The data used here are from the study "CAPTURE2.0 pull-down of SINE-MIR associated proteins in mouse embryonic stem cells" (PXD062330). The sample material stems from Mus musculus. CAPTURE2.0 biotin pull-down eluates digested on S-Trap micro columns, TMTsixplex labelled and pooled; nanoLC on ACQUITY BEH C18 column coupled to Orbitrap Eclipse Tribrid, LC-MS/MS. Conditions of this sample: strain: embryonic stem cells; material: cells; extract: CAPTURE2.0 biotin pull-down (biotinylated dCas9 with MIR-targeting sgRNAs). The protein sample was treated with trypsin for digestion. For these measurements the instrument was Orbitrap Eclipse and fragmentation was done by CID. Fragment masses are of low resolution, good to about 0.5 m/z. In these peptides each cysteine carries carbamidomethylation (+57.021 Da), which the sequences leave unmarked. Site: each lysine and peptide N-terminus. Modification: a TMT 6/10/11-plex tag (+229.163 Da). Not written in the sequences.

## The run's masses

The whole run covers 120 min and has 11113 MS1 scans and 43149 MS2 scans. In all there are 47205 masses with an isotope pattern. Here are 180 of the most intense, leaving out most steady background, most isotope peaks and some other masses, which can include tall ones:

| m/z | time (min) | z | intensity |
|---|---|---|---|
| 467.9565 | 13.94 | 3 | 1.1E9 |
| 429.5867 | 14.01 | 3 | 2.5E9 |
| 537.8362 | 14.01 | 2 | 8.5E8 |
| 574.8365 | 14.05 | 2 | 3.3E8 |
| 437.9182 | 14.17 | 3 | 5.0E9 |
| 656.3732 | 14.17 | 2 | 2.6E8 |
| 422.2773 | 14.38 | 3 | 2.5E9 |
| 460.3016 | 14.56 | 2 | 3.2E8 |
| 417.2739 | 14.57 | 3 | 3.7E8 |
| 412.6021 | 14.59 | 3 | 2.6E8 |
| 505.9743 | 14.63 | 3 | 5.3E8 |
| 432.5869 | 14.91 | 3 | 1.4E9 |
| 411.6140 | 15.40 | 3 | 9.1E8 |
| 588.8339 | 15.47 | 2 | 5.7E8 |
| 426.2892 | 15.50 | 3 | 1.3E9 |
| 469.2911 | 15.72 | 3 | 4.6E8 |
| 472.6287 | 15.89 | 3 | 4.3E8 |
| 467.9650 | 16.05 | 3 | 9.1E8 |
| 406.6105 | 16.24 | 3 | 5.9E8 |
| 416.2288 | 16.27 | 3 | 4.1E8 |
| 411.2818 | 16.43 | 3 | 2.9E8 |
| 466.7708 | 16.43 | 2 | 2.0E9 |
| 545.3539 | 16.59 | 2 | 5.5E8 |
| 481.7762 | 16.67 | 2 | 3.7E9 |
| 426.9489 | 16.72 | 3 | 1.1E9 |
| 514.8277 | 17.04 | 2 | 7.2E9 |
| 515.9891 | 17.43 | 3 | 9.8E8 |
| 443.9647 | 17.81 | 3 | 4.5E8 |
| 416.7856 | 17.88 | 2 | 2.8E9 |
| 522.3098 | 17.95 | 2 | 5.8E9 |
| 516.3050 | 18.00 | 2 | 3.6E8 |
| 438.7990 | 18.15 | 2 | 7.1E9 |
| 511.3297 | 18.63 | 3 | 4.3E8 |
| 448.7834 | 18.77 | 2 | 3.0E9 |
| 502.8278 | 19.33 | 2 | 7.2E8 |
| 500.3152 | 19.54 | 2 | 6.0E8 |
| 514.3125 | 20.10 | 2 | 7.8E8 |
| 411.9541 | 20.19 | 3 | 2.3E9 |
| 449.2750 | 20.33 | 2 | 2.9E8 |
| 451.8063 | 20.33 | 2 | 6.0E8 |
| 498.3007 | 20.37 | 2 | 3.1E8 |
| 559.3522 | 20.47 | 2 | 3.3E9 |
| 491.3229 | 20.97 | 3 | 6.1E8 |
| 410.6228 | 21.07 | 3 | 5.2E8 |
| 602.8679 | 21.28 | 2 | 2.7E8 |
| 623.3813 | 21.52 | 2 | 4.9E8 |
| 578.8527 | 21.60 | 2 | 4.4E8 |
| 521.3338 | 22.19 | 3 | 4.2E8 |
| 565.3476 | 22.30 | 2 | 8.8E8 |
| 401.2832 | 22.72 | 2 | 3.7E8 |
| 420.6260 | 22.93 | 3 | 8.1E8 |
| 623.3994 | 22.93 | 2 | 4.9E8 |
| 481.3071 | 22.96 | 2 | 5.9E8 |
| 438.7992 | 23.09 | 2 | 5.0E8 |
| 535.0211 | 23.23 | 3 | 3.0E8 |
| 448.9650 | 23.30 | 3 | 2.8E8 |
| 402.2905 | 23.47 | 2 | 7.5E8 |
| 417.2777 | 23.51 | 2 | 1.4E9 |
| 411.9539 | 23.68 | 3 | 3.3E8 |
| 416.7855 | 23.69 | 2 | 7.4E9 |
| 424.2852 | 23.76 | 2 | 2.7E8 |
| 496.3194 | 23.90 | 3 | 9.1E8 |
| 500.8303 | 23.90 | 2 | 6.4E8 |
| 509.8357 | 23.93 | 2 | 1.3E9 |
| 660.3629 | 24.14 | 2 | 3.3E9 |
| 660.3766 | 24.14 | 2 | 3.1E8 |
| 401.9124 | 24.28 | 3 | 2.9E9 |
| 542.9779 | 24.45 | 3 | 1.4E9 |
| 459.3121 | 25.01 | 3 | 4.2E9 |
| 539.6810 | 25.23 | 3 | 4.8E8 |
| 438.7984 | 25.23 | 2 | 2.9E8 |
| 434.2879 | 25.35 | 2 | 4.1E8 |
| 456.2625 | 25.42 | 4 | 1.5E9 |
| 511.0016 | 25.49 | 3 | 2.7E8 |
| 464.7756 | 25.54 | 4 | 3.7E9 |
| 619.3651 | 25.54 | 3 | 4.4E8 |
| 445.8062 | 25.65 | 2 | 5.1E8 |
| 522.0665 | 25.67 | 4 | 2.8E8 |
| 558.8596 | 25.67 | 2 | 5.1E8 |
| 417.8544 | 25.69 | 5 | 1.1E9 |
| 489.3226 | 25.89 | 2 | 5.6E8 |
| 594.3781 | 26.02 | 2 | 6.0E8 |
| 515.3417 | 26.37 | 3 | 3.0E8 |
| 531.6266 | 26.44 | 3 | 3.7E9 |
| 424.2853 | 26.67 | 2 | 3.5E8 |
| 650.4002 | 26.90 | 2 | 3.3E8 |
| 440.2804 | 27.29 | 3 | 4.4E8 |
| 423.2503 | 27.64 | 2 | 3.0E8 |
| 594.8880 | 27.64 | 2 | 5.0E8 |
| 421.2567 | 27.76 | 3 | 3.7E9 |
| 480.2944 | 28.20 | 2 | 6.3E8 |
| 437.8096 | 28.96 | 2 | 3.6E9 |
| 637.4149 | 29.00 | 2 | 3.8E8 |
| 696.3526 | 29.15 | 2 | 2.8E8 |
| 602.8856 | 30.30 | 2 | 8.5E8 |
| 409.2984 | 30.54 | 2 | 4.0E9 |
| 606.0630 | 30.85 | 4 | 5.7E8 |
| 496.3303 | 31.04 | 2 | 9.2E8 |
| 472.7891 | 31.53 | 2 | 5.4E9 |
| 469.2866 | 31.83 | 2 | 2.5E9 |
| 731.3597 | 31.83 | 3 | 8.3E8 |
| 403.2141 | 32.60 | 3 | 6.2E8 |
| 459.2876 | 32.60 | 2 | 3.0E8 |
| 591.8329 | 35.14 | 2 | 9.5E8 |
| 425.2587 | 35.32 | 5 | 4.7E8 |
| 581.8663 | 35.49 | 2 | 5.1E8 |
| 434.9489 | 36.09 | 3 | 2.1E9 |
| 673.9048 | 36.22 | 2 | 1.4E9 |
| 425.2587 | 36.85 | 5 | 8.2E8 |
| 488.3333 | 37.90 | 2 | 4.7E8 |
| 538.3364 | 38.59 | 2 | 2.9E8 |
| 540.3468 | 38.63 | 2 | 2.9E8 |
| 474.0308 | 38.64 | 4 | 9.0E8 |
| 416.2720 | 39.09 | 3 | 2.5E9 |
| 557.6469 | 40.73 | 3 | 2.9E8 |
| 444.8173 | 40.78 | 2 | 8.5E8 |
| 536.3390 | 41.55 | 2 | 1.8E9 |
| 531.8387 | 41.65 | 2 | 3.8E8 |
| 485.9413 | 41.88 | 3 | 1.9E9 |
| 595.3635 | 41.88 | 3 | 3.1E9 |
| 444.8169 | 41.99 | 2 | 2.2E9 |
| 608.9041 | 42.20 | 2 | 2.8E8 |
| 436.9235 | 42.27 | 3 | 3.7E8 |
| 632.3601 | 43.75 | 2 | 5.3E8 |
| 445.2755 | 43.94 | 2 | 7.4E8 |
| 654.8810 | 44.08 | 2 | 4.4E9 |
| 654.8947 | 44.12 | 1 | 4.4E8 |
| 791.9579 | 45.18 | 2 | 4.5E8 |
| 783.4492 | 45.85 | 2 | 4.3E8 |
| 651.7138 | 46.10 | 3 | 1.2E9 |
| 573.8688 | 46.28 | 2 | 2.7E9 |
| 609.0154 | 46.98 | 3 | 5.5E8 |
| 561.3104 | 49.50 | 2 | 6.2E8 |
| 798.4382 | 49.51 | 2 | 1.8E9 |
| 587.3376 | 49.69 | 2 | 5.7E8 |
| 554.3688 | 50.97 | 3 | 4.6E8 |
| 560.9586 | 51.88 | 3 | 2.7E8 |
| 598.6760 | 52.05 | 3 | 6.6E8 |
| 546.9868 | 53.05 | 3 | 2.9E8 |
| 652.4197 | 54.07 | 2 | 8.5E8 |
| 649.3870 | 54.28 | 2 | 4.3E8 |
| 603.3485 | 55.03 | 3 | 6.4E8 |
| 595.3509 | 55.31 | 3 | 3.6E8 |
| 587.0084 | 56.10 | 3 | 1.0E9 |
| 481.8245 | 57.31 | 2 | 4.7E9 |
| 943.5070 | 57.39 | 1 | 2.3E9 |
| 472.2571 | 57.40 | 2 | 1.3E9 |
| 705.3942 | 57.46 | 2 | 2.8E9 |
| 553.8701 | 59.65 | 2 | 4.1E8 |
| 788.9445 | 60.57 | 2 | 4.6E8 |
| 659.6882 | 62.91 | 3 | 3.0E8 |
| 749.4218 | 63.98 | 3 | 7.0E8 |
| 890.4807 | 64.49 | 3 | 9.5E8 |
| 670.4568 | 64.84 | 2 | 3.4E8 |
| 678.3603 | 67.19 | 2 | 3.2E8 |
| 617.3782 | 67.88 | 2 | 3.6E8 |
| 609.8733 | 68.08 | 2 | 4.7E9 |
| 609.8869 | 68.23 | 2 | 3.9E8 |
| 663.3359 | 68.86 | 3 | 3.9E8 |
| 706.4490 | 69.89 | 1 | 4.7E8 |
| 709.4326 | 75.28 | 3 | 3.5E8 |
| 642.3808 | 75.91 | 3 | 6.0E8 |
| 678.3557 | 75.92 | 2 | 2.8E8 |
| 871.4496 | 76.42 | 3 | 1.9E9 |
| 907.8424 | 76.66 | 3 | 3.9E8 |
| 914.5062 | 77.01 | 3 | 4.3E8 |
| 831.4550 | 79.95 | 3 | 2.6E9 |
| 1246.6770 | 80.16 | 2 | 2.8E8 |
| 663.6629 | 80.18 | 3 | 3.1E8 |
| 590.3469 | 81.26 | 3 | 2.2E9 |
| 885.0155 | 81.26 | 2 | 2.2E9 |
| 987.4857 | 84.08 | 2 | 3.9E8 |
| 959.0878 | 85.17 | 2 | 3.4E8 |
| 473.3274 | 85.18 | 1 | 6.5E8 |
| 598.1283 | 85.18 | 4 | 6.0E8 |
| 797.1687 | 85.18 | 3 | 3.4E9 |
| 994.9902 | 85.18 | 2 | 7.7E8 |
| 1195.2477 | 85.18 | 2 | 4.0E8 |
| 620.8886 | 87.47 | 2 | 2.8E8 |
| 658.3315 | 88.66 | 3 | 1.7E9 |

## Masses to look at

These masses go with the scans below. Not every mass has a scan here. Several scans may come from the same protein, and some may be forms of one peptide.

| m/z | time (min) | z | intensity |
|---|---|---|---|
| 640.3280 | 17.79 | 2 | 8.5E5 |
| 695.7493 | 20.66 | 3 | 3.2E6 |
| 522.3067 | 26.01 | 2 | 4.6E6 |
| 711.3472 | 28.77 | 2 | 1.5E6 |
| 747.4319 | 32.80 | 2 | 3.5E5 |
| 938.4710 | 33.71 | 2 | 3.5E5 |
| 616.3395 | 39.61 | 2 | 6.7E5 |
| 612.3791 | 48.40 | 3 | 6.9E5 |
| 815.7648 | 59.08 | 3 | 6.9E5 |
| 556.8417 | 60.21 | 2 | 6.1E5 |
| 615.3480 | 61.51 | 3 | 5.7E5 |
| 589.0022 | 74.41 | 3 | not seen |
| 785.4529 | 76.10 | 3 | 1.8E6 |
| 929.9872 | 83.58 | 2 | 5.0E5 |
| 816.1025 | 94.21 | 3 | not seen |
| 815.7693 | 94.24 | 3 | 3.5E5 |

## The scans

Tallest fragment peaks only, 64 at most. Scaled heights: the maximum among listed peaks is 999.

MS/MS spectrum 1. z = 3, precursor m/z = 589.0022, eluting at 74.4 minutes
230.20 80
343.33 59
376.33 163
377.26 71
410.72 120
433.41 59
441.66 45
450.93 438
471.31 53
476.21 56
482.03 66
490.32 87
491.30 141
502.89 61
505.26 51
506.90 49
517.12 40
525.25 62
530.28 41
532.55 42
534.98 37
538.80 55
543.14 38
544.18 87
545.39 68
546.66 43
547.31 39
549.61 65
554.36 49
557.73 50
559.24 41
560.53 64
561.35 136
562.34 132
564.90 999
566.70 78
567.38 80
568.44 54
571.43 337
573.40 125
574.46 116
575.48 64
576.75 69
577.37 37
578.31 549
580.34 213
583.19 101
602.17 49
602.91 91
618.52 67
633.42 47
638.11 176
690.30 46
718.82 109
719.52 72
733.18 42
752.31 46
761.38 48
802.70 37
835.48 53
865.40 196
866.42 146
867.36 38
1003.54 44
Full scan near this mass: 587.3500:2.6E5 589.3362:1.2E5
Putative peptide: DMYLIPLGAADK (prob. 99%)
Source protein: PHD finger protein 3 (Phf3, B2RQG2)
Fragment ions: y1 = 376.33; y7++ = 450.93; b2 = 476.21; y2 = 491.30; y3-H2O = 544.18; p-H2O+++ = 583.19; y4 = 633.42; b10++ = 638.11; y5 = 690.30; b4 = 752.31; b5 = 865.40

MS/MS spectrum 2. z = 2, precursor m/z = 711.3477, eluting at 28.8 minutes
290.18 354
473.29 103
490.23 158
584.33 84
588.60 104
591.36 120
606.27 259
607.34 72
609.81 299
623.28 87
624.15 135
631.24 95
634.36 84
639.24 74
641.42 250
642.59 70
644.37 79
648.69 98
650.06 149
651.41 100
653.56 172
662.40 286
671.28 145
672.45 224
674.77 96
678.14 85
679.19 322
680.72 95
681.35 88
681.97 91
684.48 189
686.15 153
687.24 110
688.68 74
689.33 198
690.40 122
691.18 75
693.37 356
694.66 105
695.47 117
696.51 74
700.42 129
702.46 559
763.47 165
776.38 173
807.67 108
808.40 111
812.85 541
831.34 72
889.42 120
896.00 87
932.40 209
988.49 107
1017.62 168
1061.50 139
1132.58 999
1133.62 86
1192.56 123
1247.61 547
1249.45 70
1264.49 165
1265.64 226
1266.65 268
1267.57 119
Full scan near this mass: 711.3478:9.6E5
Putative peptide: METANLQDDR (prob. 99%)
Source protein: PHD finger protein 3 (Phf3, B2RQG2)
Fragment ions: y2 = 290.18; b2 = 490.23; b3 = 591.36; a4 = 634.36; b4-H2O = 644.37; b4 = 662.40; p-H2O++ = 702.46; b5 = 776.38; y7 = 831.34; b6 = 889.42; y8 = 932.40; b7 = 1017.62; y9 = 1061.50; b8 = 1132.58; b8 isotope = 1133.62; b9 = 1247.61

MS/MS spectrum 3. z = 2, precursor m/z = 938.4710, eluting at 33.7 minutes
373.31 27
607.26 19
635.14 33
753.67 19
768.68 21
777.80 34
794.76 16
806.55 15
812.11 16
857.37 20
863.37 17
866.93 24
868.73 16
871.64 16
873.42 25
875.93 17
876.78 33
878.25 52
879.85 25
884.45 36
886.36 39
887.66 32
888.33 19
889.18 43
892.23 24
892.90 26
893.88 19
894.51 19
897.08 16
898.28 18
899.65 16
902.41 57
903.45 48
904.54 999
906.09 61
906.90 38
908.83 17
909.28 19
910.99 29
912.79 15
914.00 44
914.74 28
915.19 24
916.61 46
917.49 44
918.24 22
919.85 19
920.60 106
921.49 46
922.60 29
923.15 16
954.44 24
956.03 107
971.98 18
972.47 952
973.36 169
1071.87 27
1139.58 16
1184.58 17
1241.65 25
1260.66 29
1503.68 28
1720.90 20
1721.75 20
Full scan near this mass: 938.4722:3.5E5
Putative peptide: SGGGFGPDPGSGTTVPTR (prob. 90%)
Source protein: Sentrin-specific protease 3 (Senp3, Q9EP97)
Fragment ions: y3 = 373.31; b5 = 635.14; y9-H2O = 857.37; b8-H2O = 886.36; b8 = 904.54; y10-H2O = 954.44; y10 = 972.47; y10 isotope = 973.36; y13 = 1241.65; b15 = 1503.68

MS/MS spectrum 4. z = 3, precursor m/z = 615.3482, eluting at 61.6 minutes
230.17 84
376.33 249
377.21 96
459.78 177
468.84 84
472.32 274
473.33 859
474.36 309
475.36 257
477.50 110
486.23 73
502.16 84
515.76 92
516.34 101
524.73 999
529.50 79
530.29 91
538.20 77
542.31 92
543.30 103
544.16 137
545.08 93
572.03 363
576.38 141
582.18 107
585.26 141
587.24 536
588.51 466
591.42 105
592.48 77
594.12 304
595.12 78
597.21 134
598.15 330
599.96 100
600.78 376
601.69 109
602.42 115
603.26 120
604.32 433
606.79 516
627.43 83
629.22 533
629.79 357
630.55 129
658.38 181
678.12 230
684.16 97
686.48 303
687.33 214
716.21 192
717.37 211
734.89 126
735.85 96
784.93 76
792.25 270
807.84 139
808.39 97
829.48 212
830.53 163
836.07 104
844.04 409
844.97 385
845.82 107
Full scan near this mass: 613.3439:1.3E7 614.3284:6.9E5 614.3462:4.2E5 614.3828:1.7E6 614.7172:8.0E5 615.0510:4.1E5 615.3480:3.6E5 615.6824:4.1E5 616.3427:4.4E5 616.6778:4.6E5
Putative peptide: EIPFINDQANPK (prob. 99%)
Source protein: PHD finger protein 3 (Phf3, B2RQG2)
Fragment ions: y1 = 376.33; b2 = 472.32; y2 = 473.33; y2 isotope = 474.36; y3 = 587.24; b8++ = 594.12; b9++ = 629.22; y4 = 658.38; b10++ = 686.48; b5 = 829.48

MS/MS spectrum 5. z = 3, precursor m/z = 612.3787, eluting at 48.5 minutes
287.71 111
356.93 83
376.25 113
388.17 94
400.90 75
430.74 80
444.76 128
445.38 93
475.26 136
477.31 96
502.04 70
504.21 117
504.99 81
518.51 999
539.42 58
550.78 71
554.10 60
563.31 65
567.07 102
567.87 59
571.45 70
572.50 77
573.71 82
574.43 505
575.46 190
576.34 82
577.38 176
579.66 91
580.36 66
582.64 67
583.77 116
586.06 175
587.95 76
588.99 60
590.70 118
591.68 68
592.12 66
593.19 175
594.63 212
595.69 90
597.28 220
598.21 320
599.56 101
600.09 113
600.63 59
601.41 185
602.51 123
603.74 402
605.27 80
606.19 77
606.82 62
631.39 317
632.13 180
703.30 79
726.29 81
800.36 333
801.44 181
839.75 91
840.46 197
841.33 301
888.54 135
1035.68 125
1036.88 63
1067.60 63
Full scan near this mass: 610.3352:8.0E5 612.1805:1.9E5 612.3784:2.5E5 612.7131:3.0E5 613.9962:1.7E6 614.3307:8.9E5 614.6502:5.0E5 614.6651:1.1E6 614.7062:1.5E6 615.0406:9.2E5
Putative peptide: KSTLFPEPTK (prob. 99%)
Source protein: Chromosome alignment-maintaining phosphoprotein 1 (Champ1, Q8K327)
Fragment ions: y3++ = 287.71; y1 = 376.25; b3++ = 388.17; y5++ = 400.90; b4++ = 444.76; y2 = 477.31; b5++ = 518.51; b6++ = 567.07; y8-H2O++ = 572.50; y3 = 574.43; y3 isotope = 575.46; b7++ = 631.39; y4 = 703.30; y5 = 800.36; y5 isotope = 801.44; b4 = 888.54; b5 = 1035.68

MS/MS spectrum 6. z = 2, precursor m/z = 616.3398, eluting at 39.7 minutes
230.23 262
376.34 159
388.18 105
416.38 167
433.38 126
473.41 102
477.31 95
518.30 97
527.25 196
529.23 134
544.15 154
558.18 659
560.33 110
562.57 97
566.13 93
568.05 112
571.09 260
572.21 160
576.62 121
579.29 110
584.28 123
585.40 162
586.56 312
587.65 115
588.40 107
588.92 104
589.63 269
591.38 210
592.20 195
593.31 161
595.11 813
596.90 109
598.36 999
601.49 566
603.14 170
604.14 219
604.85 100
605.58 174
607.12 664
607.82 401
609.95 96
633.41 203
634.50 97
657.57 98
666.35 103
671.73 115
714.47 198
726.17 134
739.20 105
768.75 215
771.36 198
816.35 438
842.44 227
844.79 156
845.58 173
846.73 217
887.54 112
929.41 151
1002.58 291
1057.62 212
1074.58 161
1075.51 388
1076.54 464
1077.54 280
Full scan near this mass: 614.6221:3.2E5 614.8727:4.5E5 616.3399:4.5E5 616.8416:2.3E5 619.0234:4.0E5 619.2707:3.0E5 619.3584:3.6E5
Putative peptide: WGQLGASQR (prob. 99%)
Source protein: Sentrin-specific protease 3 (Senp3, Q9EP97)
Fragment ions: a1 = 388.18; b1 = 416.38; b2 = 473.41; y5 = 518.30; b3-NH3 = 584.28; b3 = 601.49; p-H2O++ = 607.12; b4 = 714.47; b5 = 771.36; y8 = 816.35; b6 = 842.44; b7 = 929.41; b8 = 1057.62

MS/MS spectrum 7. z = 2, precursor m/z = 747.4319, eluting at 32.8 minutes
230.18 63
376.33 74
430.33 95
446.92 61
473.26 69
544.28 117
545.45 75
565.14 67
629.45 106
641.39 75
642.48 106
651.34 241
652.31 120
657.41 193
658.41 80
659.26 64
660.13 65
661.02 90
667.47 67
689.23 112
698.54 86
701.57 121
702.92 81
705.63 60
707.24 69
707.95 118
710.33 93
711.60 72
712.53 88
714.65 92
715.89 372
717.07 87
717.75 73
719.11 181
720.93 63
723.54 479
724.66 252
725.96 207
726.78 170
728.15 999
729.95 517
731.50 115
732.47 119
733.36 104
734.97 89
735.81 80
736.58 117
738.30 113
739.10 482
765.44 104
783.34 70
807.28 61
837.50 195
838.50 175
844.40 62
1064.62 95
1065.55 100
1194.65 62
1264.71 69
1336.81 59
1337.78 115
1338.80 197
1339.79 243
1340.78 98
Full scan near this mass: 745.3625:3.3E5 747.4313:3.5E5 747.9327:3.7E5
Putative peptide: AENISVSTSK (prob. 98%)
Source protein: PHD finger protein 3 (Phf3, B2RQG2)
Fragment ions: y1 = 376.33; b2 = 430.33; b3 = 544.28; a4 = 629.45; y4 = 651.34; y4 isotope = 652.31; b4 = 657.41; b4 isotope = 658.41; y5-H2O = 732.47; p-H2O++ = 738.30; y6 = 837.50; y8 = 1064.62

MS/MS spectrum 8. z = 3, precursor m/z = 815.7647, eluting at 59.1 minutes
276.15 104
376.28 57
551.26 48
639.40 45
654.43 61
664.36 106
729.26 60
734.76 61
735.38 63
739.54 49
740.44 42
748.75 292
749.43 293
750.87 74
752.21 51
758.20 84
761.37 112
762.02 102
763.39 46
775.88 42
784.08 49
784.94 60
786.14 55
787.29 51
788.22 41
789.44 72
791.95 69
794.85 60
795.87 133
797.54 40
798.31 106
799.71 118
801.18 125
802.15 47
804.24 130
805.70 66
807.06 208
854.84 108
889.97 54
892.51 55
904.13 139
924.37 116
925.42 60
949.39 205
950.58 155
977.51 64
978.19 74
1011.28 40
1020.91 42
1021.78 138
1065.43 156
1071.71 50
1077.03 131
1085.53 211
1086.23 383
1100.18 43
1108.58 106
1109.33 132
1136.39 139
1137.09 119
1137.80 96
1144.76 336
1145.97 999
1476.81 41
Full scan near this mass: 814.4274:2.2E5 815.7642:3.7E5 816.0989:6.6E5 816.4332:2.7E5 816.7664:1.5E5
Putative peptide: SSFIMESQKPNVFSETR (prob. 99%)
Source protein: Chromosome alignment-maintaining phosphoprotein 1 (Champ1, Q8K327)
Fragment ions: y2 = 276.15; a2 = 376.28; b3 = 551.26; y5 = 639.40; b4 = 664.36; b9++ = 748.75; y11++ = 761.37; b10++ = 797.54; b11++ = 854.84; b12++ = 904.13; b6 = 924.37; b6 isotope = 925.42; y8 = 949.39; y8 isotope = 950.58; b13++ = 977.51; b7 = 1011.28; b14++ = 1020.91; y15++ = 1021.78; y16++ = 1065.43; b15-NH3++ or b15-H2O++ = 1077.03; b15++ = 1085.53; b16++ = 1136.39

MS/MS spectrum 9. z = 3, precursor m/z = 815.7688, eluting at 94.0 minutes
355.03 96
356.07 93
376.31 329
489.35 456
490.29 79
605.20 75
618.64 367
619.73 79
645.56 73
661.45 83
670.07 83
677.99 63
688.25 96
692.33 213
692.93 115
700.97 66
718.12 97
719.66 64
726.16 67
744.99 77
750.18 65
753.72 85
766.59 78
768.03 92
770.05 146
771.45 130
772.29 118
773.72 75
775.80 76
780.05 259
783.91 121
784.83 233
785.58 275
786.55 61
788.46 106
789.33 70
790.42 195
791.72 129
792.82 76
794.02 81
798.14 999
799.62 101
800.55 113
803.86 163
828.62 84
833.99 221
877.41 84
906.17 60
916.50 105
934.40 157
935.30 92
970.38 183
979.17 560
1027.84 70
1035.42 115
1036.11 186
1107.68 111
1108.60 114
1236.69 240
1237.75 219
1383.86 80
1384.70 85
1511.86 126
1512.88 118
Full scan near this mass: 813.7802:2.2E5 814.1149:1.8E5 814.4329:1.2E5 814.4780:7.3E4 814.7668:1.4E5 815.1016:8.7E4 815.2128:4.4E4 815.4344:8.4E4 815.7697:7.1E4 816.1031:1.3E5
Putative peptide: LFLDFLEEFQGSDGEIK (prob. 99%)
Source protein: DNA replication licensing factor MCM6 (Mcm6, P97311)
Fragment ions: y1 = 376.31; y2 = 489.35; y9++ = 605.20; b8++ or y3 = 618.64; y10++ = 670.07; b9++ = 692.33; b11++ = 784.83; y5 = 790.42; b12++ = 828.62; y6 = 877.41; y7-H2O = 916.50; y7 = 934.40; y7 isotope = 935.30; b15++ = 979.17; b16++ = 1035.42; b7 = 1107.68; b8 = 1236.69; b8 isotope = 1237.75; b9 = 1383.86; b9 isotope = 1384.70; b10 = 1511.86; b10 isotope = 1512.88

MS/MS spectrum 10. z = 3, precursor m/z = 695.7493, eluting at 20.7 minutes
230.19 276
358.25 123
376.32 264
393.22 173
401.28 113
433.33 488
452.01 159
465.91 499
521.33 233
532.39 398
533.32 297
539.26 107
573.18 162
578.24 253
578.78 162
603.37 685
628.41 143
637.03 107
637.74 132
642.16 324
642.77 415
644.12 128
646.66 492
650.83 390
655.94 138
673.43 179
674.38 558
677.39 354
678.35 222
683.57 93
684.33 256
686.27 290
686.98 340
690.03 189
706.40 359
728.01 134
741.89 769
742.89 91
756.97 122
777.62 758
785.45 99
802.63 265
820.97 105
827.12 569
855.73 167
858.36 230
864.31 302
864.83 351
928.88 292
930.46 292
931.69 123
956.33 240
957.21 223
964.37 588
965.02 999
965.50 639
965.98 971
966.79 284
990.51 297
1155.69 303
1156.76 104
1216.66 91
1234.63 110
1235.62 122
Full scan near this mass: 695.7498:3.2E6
Putative peptide: QSQKPQQQAAVGK (prob. 99%)
Source protein: PHD finger protein 3 (Phf3, B2RQG2)
Fragment ions: b1 = 358.25; y1 = 376.32; y2 = 433.33; y7++ or b4++ = 465.91; y3 = 532.39; b3 = 573.18; y9++ or b6++ = 578.24; y4 = 603.37; b7++ = 642.77; y5 = 674.38; p-H2O+++ = 690.03; b8++ = 706.40; b9++ = 741.89; y10++ = 756.97; b10++ = 777.62; y6-NH3 = 785.45; y6 = 802.63; y11++ = 820.97; b11++ = 827.12; b12++ or y12-H2O++ = 855.73; y12++ = 864.83; y7 or b4 = 930.46; y9 or b6 = 1155.69

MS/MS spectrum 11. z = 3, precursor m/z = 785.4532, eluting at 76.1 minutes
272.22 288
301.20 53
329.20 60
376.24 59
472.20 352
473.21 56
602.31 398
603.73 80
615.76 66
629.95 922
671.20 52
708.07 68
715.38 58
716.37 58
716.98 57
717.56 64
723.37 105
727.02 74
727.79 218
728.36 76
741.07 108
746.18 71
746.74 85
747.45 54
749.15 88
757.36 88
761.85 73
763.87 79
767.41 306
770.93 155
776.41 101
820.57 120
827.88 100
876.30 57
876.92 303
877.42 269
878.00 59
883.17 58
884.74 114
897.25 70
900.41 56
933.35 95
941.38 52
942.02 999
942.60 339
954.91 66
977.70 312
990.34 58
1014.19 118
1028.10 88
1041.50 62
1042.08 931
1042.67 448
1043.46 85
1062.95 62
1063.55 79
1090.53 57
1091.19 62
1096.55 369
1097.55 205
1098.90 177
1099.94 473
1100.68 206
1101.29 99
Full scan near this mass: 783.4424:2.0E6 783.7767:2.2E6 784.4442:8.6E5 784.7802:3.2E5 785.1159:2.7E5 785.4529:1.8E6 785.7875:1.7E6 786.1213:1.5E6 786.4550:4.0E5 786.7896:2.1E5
Putative peptide: VASDIWKPVLSIDAEPR (prob. 99%)
Source protein: Chromosome alignment-maintaining phosphoprotein 1 (Champ1, Q8K327)
Fragment ions: y2 = 272.22; a1 = 301.20; b1 = 329.20; y4 = 472.20; y4 isotope = 473.21; b4 = 602.31; b7++ = 629.95; b5 = 715.38; y11++ or b9++ = 727.79; y12++ = 820.57; b11++ = 827.88; y13++ = 876.92; b12++ = 884.74; y8 = 900.41; b13++ = 942.02; b14++ = 977.70; b15++ = 1042.08; b16++ = 1090.53; y10 = 1096.55; y10 isotope = 1097.55

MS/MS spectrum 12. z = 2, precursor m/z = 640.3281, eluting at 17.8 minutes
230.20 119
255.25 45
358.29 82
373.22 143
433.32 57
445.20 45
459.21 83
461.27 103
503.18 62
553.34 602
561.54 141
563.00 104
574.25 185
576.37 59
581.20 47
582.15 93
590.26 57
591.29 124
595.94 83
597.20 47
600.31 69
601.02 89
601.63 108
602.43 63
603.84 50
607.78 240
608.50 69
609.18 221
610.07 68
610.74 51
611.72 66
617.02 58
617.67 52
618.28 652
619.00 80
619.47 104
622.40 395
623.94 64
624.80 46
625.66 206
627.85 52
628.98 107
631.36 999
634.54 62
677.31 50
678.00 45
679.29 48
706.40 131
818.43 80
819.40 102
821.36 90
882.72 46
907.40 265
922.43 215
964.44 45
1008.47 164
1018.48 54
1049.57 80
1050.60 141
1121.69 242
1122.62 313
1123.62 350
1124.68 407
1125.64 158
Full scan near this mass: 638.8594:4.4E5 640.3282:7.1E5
Putative peptide: QSMTTETPR (prob. 98%)
Source protein: PHD finger protein 3 (Phf3, B2RQG2)
Fragment ions: y2-NH3 = 255.25; b1 = 358.29; y3 = 373.22; b2 = 445.20; b3 = 576.37; p-H2O++ = 631.36; b4 = 677.31; y7-NH3 = 818.43; b6 = 907.40; y8 = 922.43; b7 = 1008.47

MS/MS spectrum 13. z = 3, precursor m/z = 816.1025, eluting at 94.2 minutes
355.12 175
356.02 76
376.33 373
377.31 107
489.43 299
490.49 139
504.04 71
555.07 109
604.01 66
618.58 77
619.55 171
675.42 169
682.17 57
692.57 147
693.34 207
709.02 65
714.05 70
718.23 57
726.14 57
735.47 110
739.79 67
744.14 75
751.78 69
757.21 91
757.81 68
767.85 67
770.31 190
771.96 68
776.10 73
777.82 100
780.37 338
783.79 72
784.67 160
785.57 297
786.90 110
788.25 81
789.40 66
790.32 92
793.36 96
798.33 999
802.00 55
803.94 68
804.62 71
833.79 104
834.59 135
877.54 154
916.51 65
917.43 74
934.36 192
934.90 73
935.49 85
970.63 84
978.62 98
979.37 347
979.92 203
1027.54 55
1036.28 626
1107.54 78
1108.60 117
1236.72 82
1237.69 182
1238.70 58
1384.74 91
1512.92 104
Putative peptide: LFLDFLEEFQGSDGEIK isolated at M+1 (prob. 95%) / LFLDFLEEFQ(deam)GSDGEIK (prob. 5%)
The extra dalton could be deamidation or an isotope peak.
Source protein: DNA replication licensing factor MCM6 (Mcm6, P97311)
Fragment ions, taking the likeliest candidate: y1 = 376.33; y1 isotope = 377.31; y2 = 489.43; y3 = 618.58; y4 = 675.42; b9++ = 692.57; b11-H2O++ = 776.10; y6 = 877.54; y7-H2O = 916.51; b6 or y15++ = 978.62; b15++ = 979.37; b7 = 1107.54; b8 = 1236.72

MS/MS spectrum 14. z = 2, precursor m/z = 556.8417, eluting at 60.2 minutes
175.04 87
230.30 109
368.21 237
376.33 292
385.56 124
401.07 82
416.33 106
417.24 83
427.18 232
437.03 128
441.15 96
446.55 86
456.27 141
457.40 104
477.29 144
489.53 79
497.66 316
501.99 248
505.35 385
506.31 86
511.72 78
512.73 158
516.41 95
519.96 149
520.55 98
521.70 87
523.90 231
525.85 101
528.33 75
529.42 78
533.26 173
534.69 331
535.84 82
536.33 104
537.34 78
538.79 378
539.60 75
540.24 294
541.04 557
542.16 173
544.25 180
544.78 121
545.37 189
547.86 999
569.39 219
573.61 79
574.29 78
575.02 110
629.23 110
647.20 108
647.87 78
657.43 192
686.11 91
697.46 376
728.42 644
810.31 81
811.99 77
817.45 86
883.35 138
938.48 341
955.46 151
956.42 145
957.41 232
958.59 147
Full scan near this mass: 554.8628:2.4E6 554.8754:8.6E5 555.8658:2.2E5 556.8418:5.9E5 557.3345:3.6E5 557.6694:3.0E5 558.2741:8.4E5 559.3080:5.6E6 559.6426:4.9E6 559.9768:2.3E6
Putative peptide: WQLAPLR (prob. 95%)
Source protein: PHD finger protein 3 (Phf3, B2RQG2)
Fragment ions: y1 = 175.04; y3-NH3 = 368.21; b1 = 416.33; y4 = 456.27; a2 = 516.41; b2 = 544.25; p-H2O++ = 547.86; y5 = 569.39; b3 = 657.43; y6 = 697.46; b4 = 728.42; b6 = 938.48

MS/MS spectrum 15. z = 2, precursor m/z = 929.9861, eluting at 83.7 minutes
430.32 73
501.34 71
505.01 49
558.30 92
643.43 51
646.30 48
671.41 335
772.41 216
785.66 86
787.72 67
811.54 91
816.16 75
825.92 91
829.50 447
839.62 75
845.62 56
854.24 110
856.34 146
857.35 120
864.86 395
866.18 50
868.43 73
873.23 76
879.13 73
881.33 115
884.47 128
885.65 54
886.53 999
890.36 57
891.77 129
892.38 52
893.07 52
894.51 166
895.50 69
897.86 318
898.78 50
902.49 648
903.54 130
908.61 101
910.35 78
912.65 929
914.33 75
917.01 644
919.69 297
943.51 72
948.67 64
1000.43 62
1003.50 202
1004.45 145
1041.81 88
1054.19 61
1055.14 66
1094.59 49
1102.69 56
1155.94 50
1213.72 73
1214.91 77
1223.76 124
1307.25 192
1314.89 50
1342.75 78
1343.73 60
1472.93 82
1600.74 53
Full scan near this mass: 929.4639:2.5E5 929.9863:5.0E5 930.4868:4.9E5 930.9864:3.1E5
Putative peptide: LMEALESPLEEQQI (prob. 90%)
Source protein: Chromosome alignment-maintaining phosphoprotein 1 (Champ1, Q8K327)
Fragment ions: y7 = 856.34; y8 = 943.51; b7 = 1003.50; b7 isotope = 1004.45; b9 = 1213.72; b10 = 1342.75; b10 isotope = 1343.73

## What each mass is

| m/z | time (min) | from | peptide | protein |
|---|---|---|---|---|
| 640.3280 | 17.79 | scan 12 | QSMTTETPR | Phf3 |
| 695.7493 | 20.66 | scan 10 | QSQKPQQQAAVGK | Phf3 |
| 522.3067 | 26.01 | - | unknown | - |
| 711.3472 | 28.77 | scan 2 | METANLQDDR | Phf3 |
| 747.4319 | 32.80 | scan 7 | AENISVSTSK | Phf3 |
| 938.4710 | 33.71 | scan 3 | SGGGFGPDPGSGTTVPTR | Senp3 |
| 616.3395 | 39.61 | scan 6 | WGQLGASQR | Senp3 |
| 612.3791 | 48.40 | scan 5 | KSTLFPEPTK | Champ1 |
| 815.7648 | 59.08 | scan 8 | SSFIMESQKPNVFSETR | Champ1 |
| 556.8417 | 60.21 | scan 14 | WQLAPLR | Phf3 |
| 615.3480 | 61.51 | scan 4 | EIPFINDQANPK | Phf3 |
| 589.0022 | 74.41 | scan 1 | DMYLIPLGAADK | Phf3 |
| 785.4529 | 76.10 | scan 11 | VASDIWKPVLSIDAEPR | Champ1 |
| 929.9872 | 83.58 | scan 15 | LMEALESPLEEQQI | Champ1 |
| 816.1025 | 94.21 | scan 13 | LFLDFLEEFQGSDGEIK isolated at M+1 | Mcm6 |
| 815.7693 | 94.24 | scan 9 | LFLDFLEEFQGSDGEIK | Mcm6 |

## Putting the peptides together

- Scans 1, 2, 4, 7, 10, 12 and 14: 7 peptides of PHD finger protein 3 (Phf3, B2RQG2). These scans cover residues 447-456, 477-485, 604-616, 830-836, 1289-1300, 1473-1484 and 1505-1514 of its 2025 residues.
- Scans 3 and 6: 2 peptides of Sentrin-specific protease 3 (Senp3, Q9EP97). These scans cover residues 42-59 and 96-104 of its 568 residues.
- Scans 5, 8, 11 and 15: 4 peptides of Chromosome alignment-maintaining phosphoprotein 1 (Champ1, Q8K327). These scans cover residues 471-487, 500-526 and 789-802 of its 802 residues.